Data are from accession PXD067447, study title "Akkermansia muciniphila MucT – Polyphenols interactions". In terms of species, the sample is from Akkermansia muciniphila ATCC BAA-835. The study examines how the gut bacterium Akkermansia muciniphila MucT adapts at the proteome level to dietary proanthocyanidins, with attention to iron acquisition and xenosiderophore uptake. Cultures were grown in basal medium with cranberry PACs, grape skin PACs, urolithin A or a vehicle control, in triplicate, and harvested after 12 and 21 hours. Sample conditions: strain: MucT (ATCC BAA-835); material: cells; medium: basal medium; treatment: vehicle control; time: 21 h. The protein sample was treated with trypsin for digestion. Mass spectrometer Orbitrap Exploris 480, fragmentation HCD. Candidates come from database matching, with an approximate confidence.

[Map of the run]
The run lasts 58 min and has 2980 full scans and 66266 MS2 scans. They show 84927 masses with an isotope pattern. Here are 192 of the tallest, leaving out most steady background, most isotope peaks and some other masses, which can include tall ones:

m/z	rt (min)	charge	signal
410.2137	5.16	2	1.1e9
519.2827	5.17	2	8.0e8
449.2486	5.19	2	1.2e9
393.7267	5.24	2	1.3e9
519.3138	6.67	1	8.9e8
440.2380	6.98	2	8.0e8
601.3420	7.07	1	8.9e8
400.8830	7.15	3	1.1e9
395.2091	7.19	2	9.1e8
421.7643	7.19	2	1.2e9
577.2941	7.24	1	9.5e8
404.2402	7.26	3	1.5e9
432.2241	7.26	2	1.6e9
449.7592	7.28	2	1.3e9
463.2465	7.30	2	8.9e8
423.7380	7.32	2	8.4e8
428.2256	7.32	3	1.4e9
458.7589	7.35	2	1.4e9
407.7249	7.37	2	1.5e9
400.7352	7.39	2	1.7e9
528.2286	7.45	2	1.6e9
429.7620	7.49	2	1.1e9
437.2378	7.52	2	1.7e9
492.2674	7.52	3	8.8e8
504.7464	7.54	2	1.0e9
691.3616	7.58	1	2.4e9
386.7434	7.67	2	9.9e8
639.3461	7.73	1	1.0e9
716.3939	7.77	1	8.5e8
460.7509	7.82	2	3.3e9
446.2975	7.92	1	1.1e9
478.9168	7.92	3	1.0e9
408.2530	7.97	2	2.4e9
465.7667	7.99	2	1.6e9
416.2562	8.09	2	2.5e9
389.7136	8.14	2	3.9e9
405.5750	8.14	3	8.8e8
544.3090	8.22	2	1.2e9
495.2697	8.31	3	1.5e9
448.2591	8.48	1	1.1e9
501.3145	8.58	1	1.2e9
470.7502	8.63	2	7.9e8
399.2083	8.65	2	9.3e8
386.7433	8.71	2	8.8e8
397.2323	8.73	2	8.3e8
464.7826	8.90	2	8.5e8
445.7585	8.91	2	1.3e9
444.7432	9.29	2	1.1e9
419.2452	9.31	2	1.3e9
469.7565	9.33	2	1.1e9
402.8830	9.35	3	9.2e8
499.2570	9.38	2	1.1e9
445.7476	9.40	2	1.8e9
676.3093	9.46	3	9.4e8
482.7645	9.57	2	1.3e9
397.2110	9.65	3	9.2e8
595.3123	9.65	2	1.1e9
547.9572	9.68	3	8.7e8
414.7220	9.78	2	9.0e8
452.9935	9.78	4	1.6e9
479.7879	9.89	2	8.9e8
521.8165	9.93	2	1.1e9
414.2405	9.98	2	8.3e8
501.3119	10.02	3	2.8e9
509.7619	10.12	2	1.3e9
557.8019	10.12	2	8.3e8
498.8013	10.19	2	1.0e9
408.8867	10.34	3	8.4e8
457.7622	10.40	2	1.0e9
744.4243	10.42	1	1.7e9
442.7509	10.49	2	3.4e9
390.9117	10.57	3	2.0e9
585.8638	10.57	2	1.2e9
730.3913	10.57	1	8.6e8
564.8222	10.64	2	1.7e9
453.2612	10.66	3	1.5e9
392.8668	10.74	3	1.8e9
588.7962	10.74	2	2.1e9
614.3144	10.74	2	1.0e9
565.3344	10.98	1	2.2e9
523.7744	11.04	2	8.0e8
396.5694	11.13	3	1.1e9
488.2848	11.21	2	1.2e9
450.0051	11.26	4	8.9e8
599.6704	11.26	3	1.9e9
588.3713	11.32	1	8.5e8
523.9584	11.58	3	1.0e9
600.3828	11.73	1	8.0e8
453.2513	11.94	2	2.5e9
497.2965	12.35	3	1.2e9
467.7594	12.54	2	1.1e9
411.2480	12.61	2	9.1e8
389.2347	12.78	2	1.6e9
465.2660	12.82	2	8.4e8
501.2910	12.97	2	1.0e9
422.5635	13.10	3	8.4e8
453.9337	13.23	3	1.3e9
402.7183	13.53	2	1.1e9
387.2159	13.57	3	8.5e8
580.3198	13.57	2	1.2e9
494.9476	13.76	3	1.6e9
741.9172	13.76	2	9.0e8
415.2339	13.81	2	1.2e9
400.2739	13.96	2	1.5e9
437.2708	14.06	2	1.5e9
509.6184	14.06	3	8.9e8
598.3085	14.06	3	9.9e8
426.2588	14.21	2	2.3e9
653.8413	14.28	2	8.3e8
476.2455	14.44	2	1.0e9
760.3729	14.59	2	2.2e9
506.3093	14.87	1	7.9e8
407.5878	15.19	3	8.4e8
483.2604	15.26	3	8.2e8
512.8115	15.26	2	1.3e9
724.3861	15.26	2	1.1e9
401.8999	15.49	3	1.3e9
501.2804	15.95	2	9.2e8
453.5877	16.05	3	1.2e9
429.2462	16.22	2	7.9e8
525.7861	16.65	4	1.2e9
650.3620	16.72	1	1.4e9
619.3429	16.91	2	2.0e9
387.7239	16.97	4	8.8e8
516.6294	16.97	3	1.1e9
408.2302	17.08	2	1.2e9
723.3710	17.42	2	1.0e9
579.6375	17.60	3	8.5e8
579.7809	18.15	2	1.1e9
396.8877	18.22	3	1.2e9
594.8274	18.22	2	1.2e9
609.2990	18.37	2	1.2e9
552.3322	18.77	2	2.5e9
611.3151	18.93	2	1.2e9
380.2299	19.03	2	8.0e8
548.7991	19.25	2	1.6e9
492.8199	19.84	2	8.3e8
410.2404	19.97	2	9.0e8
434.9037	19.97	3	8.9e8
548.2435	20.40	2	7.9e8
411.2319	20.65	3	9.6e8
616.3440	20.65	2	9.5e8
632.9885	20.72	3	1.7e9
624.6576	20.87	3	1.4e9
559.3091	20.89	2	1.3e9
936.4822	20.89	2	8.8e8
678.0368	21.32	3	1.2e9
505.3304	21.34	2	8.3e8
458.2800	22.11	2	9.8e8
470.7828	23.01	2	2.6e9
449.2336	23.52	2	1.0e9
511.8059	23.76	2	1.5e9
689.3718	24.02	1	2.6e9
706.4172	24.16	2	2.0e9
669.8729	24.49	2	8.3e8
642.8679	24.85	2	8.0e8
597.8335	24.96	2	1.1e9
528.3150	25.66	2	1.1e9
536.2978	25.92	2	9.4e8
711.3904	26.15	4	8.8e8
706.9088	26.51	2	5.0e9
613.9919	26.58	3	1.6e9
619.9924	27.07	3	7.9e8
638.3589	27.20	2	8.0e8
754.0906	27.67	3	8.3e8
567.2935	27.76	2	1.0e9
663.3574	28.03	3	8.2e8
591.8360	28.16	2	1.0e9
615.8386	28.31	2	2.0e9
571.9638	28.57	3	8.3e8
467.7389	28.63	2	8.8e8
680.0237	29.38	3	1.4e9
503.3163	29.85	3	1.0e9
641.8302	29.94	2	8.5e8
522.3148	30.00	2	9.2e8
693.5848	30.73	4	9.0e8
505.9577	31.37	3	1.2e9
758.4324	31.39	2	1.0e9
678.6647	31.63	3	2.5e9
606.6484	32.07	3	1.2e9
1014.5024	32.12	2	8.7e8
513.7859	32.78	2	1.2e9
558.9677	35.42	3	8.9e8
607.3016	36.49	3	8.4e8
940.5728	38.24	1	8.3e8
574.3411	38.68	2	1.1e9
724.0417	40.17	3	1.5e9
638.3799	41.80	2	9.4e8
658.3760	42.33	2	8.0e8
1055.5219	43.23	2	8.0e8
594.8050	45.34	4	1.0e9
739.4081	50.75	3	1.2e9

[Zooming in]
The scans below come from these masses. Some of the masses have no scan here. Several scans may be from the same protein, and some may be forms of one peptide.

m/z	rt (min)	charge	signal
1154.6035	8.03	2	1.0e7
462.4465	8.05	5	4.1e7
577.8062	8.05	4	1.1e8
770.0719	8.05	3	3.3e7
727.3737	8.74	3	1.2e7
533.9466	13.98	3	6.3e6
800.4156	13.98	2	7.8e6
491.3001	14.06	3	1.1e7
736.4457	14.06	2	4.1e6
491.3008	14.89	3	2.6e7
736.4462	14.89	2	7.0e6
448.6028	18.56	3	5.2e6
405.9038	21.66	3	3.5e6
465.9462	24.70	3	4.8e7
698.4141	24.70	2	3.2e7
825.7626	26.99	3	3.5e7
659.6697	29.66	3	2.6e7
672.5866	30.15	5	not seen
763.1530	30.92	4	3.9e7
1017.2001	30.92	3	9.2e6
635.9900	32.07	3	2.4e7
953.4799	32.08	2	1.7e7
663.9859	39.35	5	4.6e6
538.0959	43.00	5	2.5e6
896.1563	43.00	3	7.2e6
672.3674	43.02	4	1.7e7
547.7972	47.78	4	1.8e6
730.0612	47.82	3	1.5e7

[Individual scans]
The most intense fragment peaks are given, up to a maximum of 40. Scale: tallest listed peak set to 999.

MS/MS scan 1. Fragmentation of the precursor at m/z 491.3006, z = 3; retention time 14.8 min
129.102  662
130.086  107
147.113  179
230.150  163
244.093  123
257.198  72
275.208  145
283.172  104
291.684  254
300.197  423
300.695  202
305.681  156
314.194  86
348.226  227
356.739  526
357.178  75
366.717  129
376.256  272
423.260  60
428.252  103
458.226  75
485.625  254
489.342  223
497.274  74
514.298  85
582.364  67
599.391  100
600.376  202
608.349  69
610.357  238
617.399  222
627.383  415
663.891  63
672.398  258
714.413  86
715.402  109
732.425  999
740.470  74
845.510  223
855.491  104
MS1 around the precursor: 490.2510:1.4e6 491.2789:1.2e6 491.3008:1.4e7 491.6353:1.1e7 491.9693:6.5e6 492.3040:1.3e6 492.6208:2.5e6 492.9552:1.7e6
Assignment: KKEQLIDQLTKK
Estimated probability: 99%
Other possibilities: n/a
Protein: DNA-directed RNA polymerase subunit beta (rpoB, B2UQY2)
Labelled peaks:
147.113 y1 +K
275.208 y2 +K
376.256 y3 +T
489.342 y4 +L
617.399 y5 +Q
732.425 y6 +D
366.717 y6++
845.510 y7 +I
423.260 y7++
608.349 y10++ +EQL
672.398 y11++ +K
257.198 b2 +KK
129.102 b2++
514.298 b4 +EQ
627.383 b5 +L
314.194 b5++
740.470 b6 +I
855.491 b7 +D
428.252 b7++
130.086 y1-NH3
599.391 y5-H2O
600.376 y5-NH3
300.197 y5-H2O++
714.413 y6-H2O
715.402 y6-NH3
663.891 y11-NH3++
497.274 b4-NH3
610.357 b5-NH3
305.681 b5-NH3++
485.625 precursor-NH3+++
230.150 int(TK)
244.093 int(DQ)
357.178 int(IDQ)
458.226 int(DQLT)

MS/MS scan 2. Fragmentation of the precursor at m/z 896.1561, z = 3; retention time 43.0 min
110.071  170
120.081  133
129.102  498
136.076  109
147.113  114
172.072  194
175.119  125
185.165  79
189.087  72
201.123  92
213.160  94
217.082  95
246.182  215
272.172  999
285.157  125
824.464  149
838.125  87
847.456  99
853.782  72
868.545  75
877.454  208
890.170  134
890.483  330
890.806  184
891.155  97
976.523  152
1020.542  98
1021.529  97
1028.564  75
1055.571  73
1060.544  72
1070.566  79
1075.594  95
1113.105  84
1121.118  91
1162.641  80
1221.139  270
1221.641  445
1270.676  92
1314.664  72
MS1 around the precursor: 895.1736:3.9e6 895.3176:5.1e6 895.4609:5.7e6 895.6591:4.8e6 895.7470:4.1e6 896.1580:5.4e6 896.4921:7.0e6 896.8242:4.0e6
Assignment: SETELAPEERLLRAIFGEKAAEVK
Estimated probability: 90%
Other possibilities: n/a
Protein: DNA-directed RNA polymerase subunit beta (rpoB, B2UQY2)
Labelled peaks:
147.113 y1 +K
246.182 y2 +V
1162.641 y11
217.082 b2 +SE
1021.529 b18++
1221.139 b22++
1270.676 b23++ +V
129.102 y1-H2O
1055.571 y19-NH3++
189.087 a2
890.483 precursor-NH3+++
120.081 imm. F
1221.641 b22++ iso1

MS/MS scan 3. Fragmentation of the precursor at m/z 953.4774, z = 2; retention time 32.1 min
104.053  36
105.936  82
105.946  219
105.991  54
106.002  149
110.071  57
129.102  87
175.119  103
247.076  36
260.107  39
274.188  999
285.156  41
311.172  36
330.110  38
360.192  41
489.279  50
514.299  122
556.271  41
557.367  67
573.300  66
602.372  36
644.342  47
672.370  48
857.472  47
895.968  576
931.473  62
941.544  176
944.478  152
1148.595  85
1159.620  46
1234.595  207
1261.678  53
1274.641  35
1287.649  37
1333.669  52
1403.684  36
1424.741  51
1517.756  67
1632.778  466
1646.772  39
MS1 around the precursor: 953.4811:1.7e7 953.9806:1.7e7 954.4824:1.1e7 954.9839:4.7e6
Assignment: DTSLRVPSGCTGIVMDVR
Estimated probability: 90%
Other possibilities: n/a
Protein: DNA-directed RNA polymerase subunit beta (rpoB, B2UQY2)
Labelled peaks:
175.119 y1 +R
274.188 y2 +V
1234.595 y12
1333.669 y13 +V
895.968 y17++
573.300 b5
672.370 b6 +V
1287.649 b13
1517.756 b15 +VM
1632.778 b16 +D
556.271 b5-NH3
944.478 precursor-H2O++
247.076 int(MD)
104.053 imm. M

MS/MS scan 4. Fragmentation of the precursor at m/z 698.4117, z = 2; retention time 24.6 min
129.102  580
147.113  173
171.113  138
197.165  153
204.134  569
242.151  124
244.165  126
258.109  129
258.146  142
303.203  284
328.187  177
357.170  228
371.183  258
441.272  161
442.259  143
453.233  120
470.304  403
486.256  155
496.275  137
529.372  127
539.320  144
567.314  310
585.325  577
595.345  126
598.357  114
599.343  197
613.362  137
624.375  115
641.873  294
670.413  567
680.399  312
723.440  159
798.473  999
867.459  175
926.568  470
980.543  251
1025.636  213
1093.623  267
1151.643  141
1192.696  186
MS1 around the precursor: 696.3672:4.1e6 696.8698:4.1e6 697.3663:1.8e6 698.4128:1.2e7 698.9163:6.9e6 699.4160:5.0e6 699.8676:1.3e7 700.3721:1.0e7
Assignment: IGAEVKPGDILVGK
Estimated probability: 90%
Other possibilities: n/a
Protein: DNA-directed RNA polymerase subunit beta (rpoB, B2UQY2)
Labelled peaks:
147.113 y1 +K
204.134 y2 +G
303.203 y3 +V
529.372 y5 +IL
798.473 y8 +PGD
926.568 y9 +K
1025.636 y10 +V
613.362 y12++ +AE
641.873 y13++ +G
171.113 b2 +IG
242.151 b3 +A
598.357 b6 +EVK
867.459 b9 +PGD
980.543 b10 +I
1093.623 b11 +L
1192.696 b12 +V
129.102 y1-H2O
258.109 int(GAE)
441.272 int(DILV)
496.275 int(PGDIL)
595.345 int(PGDILV)

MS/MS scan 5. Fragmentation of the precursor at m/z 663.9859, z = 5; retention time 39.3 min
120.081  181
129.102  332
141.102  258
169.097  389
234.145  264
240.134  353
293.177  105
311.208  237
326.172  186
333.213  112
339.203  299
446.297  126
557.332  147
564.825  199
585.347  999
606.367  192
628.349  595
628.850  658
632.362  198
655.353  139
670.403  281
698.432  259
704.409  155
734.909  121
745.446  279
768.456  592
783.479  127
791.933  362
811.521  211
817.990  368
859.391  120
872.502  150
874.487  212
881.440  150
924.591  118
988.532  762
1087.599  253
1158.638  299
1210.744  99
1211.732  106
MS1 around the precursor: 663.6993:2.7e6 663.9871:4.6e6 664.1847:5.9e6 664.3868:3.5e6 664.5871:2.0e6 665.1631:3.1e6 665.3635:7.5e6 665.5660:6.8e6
Assignment: KLSDILLGEKIPLDVVNEQTGEIIIPANRK
Estimated probability: 90%
Other possibilities: n/a
Protein: DNA-directed RNA polymerase subunit beta (rpoB, B2UQY2)
Labelled peaks:
585.347 y5
293.177 y5++
698.432 y6 +I
811.521 y7 +I
924.591 y8 +I
606.367 y11++ +TGE
734.909 y13++ +EQ
791.933 y14++ +N
557.332 b5
1210.744 b11
768.456 b14++ +PLD
817.990 b15++ +V
129.102 y1-H2O
311.208 b3-H2O
326.172 int(PLD)

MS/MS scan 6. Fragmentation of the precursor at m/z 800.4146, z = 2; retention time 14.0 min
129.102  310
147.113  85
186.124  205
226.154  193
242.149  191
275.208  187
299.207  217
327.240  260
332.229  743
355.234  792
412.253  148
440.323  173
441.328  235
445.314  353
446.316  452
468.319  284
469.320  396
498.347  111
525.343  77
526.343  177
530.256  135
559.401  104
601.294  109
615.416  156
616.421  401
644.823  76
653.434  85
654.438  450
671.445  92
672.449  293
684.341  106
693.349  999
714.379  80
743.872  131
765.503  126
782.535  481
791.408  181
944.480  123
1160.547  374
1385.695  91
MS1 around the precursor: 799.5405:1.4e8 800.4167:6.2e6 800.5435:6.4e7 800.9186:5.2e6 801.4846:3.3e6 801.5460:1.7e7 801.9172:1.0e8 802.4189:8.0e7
Assignment: ITPKSETELAPEER
Estimated probability: 99%
Other possibilities: n/a
Protein: DNA-directed RNA polymerase subunit beta (rpoB, B2UQY2)
Labelled peaks:
530.256 y4
601.294 y5 +A
714.379 y6 +L
1160.547 y10
644.823 y11++ +K
1385.695 y12 +P
693.349 y12++
743.872 y13++ +T
684.341 y12-H2O++
791.408 precursor-H2O++

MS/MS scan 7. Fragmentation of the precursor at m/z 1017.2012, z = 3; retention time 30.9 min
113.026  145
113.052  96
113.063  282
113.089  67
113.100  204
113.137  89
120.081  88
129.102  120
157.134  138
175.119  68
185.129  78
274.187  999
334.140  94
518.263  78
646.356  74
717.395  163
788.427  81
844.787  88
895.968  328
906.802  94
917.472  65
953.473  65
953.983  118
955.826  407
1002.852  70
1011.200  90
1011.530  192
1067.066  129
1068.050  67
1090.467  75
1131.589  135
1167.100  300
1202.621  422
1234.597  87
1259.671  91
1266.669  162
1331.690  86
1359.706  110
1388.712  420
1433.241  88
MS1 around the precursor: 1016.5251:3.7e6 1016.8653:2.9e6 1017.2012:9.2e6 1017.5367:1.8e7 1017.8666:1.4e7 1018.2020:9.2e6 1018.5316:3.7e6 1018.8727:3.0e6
Compared with scan 3, the neutral mass is about 1143.64 Da heavier. Shared peaks include that scan's y1, y2, y12 and y17++.
Assignment: AIFGEKAAEVKDTSLRVPSGCTGIVMDVR
Estimated probability: 90%
Other possibilities: n/a
Protein: DNA-directed RNA polymerase subunit beta (rpoB, B2UQY2)
Labelled peaks:
175.119 y1 +R
274.187 y2 +V
1234.597 y12
895.968 y17++
953.473 y18++ +D
1067.066 y20++ +VK
1131.589 y21++ +E
1167.100 y22++ +A
1202.621 y23++ +A
1266.669 y24++ +K
1359.706 y26++ +GE
906.802 y26+++
1433.241 y27++ +F
955.826 y27+++
185.129 b2 +AI
518.263 b5 +FGE
646.356 b6 +K
717.395 b7 +A
788.427 b8 +A
917.472 b9 +E
1259.671 b12 +VKD
1388.712 b27++
157.134 a2
1011.200 precursor-H2O+++
1011.530 precursor-NH3+++
334.140 int(FGE)
120.081 imm. F

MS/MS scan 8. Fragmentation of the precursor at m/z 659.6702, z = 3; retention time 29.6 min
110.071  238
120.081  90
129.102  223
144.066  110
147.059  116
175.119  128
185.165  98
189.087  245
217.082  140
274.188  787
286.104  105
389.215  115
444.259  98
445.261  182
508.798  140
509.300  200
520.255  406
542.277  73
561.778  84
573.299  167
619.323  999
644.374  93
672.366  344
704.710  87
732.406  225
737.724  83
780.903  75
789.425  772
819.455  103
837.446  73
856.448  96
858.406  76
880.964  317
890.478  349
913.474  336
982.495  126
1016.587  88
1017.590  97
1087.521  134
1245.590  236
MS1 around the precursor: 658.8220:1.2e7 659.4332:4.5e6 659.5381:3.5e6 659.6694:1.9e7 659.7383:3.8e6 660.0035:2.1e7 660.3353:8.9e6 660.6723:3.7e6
Compared with scan 3, this peptide measures about 71.05 Da heavier. Recurring here: scan 3's b5, b6, y1 and y2.
Assignment: DTSLRVPSGC[Propionamide]TGIVMDVR
Estimated probability: 90%
Other possibilities: n/a
Protein: DNA-directed RNA polymerase subunit beta (rpoB, B2UQY2)
Labelled peaks:
175.119 y1 +R
274.188 y2 +V
389.215 y3 +D
520.255 y4 +M
619.323 y5 +V
732.406 y6 +I
789.425 y7 +G
890.478 y8 +T
780.903 y14++
837.446 y15++ +L
880.964 y16++ +S
217.082 b2 +DT
573.299 b5 +SLR
672.366 b6 +V
856.448 b8 +PS
913.474 b9 +G
1087.521 b10 +C[Propionamide]
1245.590 b12 +TG
286.104 b3-H2O
189.087 a2
644.374 a6

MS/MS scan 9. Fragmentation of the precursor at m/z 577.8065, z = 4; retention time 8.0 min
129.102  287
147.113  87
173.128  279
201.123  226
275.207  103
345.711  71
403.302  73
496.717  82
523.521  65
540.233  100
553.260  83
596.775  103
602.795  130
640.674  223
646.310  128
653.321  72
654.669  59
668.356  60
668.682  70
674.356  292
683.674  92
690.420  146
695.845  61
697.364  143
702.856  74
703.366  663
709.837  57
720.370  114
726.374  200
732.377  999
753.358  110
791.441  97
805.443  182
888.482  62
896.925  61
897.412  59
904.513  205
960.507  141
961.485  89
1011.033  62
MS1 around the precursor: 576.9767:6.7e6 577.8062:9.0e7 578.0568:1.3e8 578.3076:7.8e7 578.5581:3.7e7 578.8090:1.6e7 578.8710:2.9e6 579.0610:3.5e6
Assignment: ISSTGSGHHRGDLVVDSAEKKK
Estimated probability: 99%
Other possibilities: n/a
Protein: DNA-directed RNA polymerase subunit beta (rpoB, B2UQY2)
Labelled peaks:
147.113 y1 +K
275.207 y2 +K
403.302 y3 +K
690.420 y6 +SAE
345.711 y6++
805.443 y7 +D
904.513 y8 +V
791.441 y14++
888.482 y16++ +GH
960.507 y18++ +GS
640.674 y18+++
1011.033 y19++ +T
674.356 y19+++
703.366 y20+++ +S
732.377 y21+++ +S
201.123 b2 +IS
596.775 b12++
653.321 b13++ +L
702.856 b14++ +V
129.102 y1-H2O
173.128 a2

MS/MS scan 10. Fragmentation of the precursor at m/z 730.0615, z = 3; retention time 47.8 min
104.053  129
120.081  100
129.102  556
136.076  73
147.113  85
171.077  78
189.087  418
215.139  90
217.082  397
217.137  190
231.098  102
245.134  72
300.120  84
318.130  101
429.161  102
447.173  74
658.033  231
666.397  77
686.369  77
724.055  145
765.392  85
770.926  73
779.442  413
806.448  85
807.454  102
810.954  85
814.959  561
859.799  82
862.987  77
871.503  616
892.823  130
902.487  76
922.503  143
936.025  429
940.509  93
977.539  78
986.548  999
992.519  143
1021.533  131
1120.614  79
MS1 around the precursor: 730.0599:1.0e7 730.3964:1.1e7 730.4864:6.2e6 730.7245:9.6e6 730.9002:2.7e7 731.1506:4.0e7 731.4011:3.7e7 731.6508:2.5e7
Relative to scan 2, this peptide measures about 498.28 Da lighter. Recurring here: scan 2's b2, b18++ and y1.
Assignment: SETELAPEERLLRAIFGEK
Estimated probability: 90%
Other possibilities: n/a
Protein: DNA-directed RNA polymerase subunit beta (rpoB, B2UQY2)
Labelled peaks:
147.113 y1 +K
666.397 y11++
779.442 y13++ +PE
814.959 y14++ +A
871.503 y15++ +L
936.025 y16++ +E
986.548 y17++ +T
658.033 y17+++
217.082 b2 +SE
318.130 b3 +T
447.173 b4 +E
1021.533 b18++
129.102 y1-H2O
770.926 y13-NH3++
806.448 y14-NH3++
862.987 y15-NH3++
977.539 y17-H2O++
300.120 b3-H2O
429.161 b4-H2O
189.087 a2
724.055 precursor-H2O+++
231.098 int(ET)
120.081 imm. F

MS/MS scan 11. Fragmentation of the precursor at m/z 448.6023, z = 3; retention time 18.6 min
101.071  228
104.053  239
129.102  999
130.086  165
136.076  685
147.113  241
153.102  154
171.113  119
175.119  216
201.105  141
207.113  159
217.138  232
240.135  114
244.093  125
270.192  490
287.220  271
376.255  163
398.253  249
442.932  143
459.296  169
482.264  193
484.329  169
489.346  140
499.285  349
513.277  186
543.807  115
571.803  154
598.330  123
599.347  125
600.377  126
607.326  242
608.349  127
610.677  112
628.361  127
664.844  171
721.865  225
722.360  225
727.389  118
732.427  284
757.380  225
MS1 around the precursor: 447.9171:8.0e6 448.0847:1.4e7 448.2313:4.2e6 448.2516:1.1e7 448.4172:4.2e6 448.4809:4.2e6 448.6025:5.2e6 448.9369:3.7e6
Relative to scan 1, the neutral mass is about 128.09 Da lighter. The peaks in common include that scan's y1, y3, y4, y6 and y10++. Shifted by that mass: scan 1's b5 to 499.285 (b4 here), b7 to 727.389 (b6 here).
Assignment: KEQLIDQLTKK
Estimated probability: 99%
Other possibilities: n/a
Protein: DNA-directed RNA polymerase subunit beta (rpoB, B2UQY2)
Labelled peaks:
147.113 y1 +K
376.255 y3 +TK
489.346 y4 +L
732.427 y6 +DQ
608.349 y10++
499.285 b4
727.389 b6 +ID
599.347 b10++
129.102 y1-H2O
130.086 y1-NH3
600.377 y5-NH3
240.135 b2-H2O
482.264 b4-NH3
442.932 precursor-NH3+++
101.071 imm. Q

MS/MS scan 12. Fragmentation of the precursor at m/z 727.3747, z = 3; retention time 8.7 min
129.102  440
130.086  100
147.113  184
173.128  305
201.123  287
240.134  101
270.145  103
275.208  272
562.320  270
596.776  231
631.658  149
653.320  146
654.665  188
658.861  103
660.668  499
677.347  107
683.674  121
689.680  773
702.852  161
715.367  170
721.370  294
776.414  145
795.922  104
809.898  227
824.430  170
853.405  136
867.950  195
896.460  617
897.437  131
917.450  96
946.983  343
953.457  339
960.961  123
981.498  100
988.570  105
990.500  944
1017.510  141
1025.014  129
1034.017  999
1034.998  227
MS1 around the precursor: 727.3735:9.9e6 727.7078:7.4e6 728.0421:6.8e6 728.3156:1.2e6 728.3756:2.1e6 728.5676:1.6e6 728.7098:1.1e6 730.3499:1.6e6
Relative to scan 9, the neutral mass is about 128.09 Da lighter. The peaks in common include that scan's b2, b12++, b13++, b14++, y1 and y2. Shifted by that mass, divided by the ion's charge: scan 9's y6 to 562.320 (y5 here), y7 to 677.347 (y6 here), y8 to 776.414 (y7 here), y16++ to 824.430 (y15++ here), y18++ to 896.460 (y17++ here).
Assignment: ISSTGSGHHRGDLVVDSAEKK
Estimated probability: 99%
Other possibilities: n/a
Protein: DNA-directed RNA polymerase subunit beta (rpoB, B2UQY2)
Labelled peaks:
147.113 y1 +K
275.208 y2 +K
562.320 y5 +SAE
677.347 y6 +D
776.414 y7 +V
988.570 y9 +LV
658.861 y12++ +RGD
795.922 y14++ +HH
824.430 y15++ +G
867.950 y16++ +S
896.460 y17++ +G
946.983 y18++ +T
631.658 y18+++
990.500 y19++ +S
660.668 y19+++
1034.017 y20++ +S
689.680 y20+++
201.123 b2 +IS
596.776 b12++
653.320 b13++ +L
702.852 b14++ +V
809.898 b16++ +VD
953.457 b19++ +SAE
1017.510 b20++ +K
129.102 y1-H2O
130.086 y1-NH3
981.498 y19-H2O++
1025.014 y20-H2O++
270.145 b3-H2O
173.128 a2
721.370 precursor-H2O+++

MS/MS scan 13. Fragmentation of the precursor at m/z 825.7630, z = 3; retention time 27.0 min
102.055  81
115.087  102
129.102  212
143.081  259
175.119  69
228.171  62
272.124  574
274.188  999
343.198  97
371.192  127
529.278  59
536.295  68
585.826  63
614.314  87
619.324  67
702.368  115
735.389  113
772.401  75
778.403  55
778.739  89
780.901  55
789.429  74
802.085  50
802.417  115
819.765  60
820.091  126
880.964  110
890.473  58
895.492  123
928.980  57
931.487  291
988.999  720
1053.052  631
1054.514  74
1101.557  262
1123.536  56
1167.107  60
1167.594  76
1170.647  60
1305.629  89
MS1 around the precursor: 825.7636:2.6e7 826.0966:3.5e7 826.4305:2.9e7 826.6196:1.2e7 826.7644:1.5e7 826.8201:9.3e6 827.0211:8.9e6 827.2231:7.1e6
Compared with scan 8, the neutral mass is about 498.28 Da heavier. Shared peaks include that scan's y1, y2, y5, y7, y8, y14++ and y16++. Shifted by that mass: that scan's b6 to 1170.647 (b11 here).
Assignment: AAEVKDTSLRVPSGC[Propionamide]TGIVMDVR
Estimated probability: 70%
Other possibilities: n/a
Protein: DNA-directed RNA polymerase subunit beta (rpoB, B2UQY2), if the peptide is right
Labelled peaks:
175.119 y1 +R
274.188 y2 +V
619.324 y5 +VMD
789.429 y7 +GI
890.473 y8 +T
1305.629 y12
780.901 y14++ +RV
880.964 y16++ +SL
931.487 y17++ +T
988.999 y18++ +D
1053.052 y19++ +K
735.389 y20+++ +V
1167.107 y21++ +E
778.403 y21+++
802.085 y22+++ +A
143.081 b2 +AA
272.124 b3 +E
371.192 b4 +V
614.314 b6 +KD
536.295 b10++
1170.647 b11 +V
585.826 b11++
928.980 b18++
1101.557 b21++ +VMD
772.401 y7-NH3
115.087 a2
343.198 a4
819.765 precursor-H2O+++
820.091 precursor-NH3+++
228.171 int(VK)
102.055 imm. E
778.739 y21+++ iso1
802.417 y22+++ iso1

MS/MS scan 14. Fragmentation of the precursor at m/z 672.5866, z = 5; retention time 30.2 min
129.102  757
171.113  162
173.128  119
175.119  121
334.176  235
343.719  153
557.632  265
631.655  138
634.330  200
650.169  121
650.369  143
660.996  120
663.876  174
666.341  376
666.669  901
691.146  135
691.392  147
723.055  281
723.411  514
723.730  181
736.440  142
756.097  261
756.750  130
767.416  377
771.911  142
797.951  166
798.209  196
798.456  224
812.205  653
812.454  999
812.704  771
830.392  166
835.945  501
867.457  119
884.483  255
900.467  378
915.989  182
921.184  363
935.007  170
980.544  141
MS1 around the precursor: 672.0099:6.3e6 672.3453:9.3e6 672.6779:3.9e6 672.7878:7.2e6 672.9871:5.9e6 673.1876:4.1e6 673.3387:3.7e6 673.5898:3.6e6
Compared with scan 4, the neutral mass is about 1963.09 Da heavier. Recurring here: that scan's b2, b9 and b10.
Assignment: IGAEVKPGDILVGKITPKSETELAPEERLLR
Estimated probability: 90%
Other possibilities: n/a
Protein: DNA-directed RNA polymerase subunit beta (rpoB, B2UQY2)
Labelled peaks:
175.119 y1 +R
343.719 y5++
663.876 y11++
771.911 y13++ +SE
884.483 y15++ +PK
935.007 y16++ +T
756.097 y20+++
921.184 y25+++
171.113 b2 +IG
867.457 b9
980.544 b10 +I

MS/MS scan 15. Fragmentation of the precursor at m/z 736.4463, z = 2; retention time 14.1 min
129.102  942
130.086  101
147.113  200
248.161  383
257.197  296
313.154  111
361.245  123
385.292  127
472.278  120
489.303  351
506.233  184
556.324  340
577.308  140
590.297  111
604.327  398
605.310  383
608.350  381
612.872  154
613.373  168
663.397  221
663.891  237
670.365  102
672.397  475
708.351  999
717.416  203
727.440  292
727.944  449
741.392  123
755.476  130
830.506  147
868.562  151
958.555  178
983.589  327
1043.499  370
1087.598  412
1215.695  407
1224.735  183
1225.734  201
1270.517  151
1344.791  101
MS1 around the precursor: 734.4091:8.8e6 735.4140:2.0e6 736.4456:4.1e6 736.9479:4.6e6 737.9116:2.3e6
Assignment: KKKEQLIDQLTK
Estimated probability: 99%
Other possibilities: n/a
Protein: DNA-directed RNA polymerase subunit beta (rpoB, B2UQY2)
Labelled peaks:
147.113 y1 +K
248.161 y2 +T
361.245 y3 +L
489.303 y4 +Q
604.327 y5 +D
717.416 y6 +I
830.506 y7 +L
958.555 y8 +Q
1087.598 y9 +E
1215.695 y10 +K
608.350 y10++
672.397 y11++ +K
257.197 b2 +KK
385.292 b3 +K
755.476 b6 +EQL
868.562 b7 +I
983.589 b8 +D
556.324 b9++ +Q
1224.735 b10 +L
612.872 b10++
663.397 b11++ +T
129.102 y1-H2O
130.086 y1-NH3
472.278 y4-NH3
663.891 y11-NH3++
727.440 precursor-H2O++
613.373 b10++ iso1
727.944 precursor-H2O++ iso1
1225.734 b10 iso1

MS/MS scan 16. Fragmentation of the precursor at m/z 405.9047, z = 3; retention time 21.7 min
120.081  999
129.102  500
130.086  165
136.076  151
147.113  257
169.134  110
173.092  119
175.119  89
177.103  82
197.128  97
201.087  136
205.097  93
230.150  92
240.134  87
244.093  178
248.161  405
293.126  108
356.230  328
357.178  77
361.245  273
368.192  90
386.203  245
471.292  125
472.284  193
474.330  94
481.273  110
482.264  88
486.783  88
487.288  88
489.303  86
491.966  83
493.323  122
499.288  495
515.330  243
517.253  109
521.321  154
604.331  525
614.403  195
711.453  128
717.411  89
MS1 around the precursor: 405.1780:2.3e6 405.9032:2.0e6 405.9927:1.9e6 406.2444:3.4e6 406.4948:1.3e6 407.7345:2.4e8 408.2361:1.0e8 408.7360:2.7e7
Against scan 11, this peptide measures about 128.09 Da lighter. Shared peaks include scan 11's b4 and y1. Shifted by that mass: that scan's y3 to 248.161 (y2 here), y4 to 361.245 (y3 here), y6 to 604.331 (y5 here).
Assignment: KEQLIDQLTK
Estimated probability: 99%
Other possibilities: n/a
Protein: DNA-directed RNA polymerase subunit beta (rpoB, B2UQY2)
Labelled peaks:
147.113 y1 +K
248.161 y2 +T
361.245 y3 +L
489.303 y4 +Q
604.331 y5 +D
717.411 y6 +I
386.203 b3 +KEQ
499.288 b4 +L
129.102 y1-H2O
130.086 y1-NH3
471.292 y4-H2O
240.134 b2-H2O
368.192 b3-H2O
481.273 b4-H2O
482.264 b4-NH3
230.150 a2
244.093 int(DQ)
357.178 int(IDQ)

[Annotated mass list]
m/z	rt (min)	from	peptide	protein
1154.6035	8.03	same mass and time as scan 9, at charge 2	ISSTGSGHHRGDLVVDSAEKKK	rpoB
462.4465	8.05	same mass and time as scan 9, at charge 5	ISSTGSGHHRGDLVVDSAEKKK	rpoB
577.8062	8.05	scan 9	ISSTGSGHHRGDLVVDSAEKKK	rpoB
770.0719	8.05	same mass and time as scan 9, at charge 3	ISSTGSGHHRGDLVVDSAEKKK	rpoB
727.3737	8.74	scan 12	ISSTGSGHHRGDLVVDSAEKK	rpoB
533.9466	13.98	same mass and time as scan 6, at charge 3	ITPKSETELAPEER	rpoB
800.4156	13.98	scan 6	ITPKSETELAPEER	rpoB
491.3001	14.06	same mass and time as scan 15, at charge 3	KKKEQLIDQLTK	rpoB
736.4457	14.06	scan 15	KKKEQLIDQLTK	rpoB
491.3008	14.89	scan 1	KKEQLIDQLTKK	rpoB
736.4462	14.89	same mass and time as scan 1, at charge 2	KKEQLIDQLTKK	rpoB
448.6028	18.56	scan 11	KEQLIDQLTKK	rpoB
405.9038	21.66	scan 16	KEQLIDQLTK	rpoB
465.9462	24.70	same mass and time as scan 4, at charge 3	IGAEVKPGDILVGK	rpoB
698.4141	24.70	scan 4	IGAEVKPGDILVGK	rpoB
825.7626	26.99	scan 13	AAEVKDTSLRVPSGC[Propionamide]TGIVMDVR (uncertain)	rpoB, if the peptide is right
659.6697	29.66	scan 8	DTSLRVPSGC[Propionamide]TGIVMDVR	rpoB
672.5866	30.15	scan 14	IGAEVKPGDILVGKITPKSETELAPEERLLR	rpoB
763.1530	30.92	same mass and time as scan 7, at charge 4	AIFGEKAAEVKDTSLRVPSGCTGIVMDVR	rpoB
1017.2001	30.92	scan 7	AIFGEKAAEVKDTSLRVPSGCTGIVMDVR	rpoB
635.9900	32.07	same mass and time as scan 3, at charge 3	DTSLRVPSGCTGIVMDVR	rpoB
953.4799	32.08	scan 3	DTSLRVPSGCTGIVMDVR	rpoB
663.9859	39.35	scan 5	KLSDILLGEKIPLDVVNEQTGEIIIPANRK	rpoB
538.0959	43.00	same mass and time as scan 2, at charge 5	SETELAPEERLLRAIFGEKAAEVK	rpoB
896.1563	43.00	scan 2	SETELAPEERLLRAIFGEKAAEVK	rpoB
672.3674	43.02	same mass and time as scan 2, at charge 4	SETELAPEERLLRAIFGEKAAEVK	rpoB
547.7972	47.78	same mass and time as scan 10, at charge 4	SETELAPEERLLRAIFGEK	rpoB
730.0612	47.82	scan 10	SETELAPEERLLRAIFGEK	rpoB

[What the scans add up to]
- Scans 1, 2, 3, 4, 5, 6, 7, 8, 9, 10, 11, 12, 14, 15 and 16: 14 peptides of DNA-directed RNA polymerase subunit beta (rpoB, B2UQY2). These scans cover residues 821-902 and 913-954 of its 1312 residues. Scan 13 may belong here too.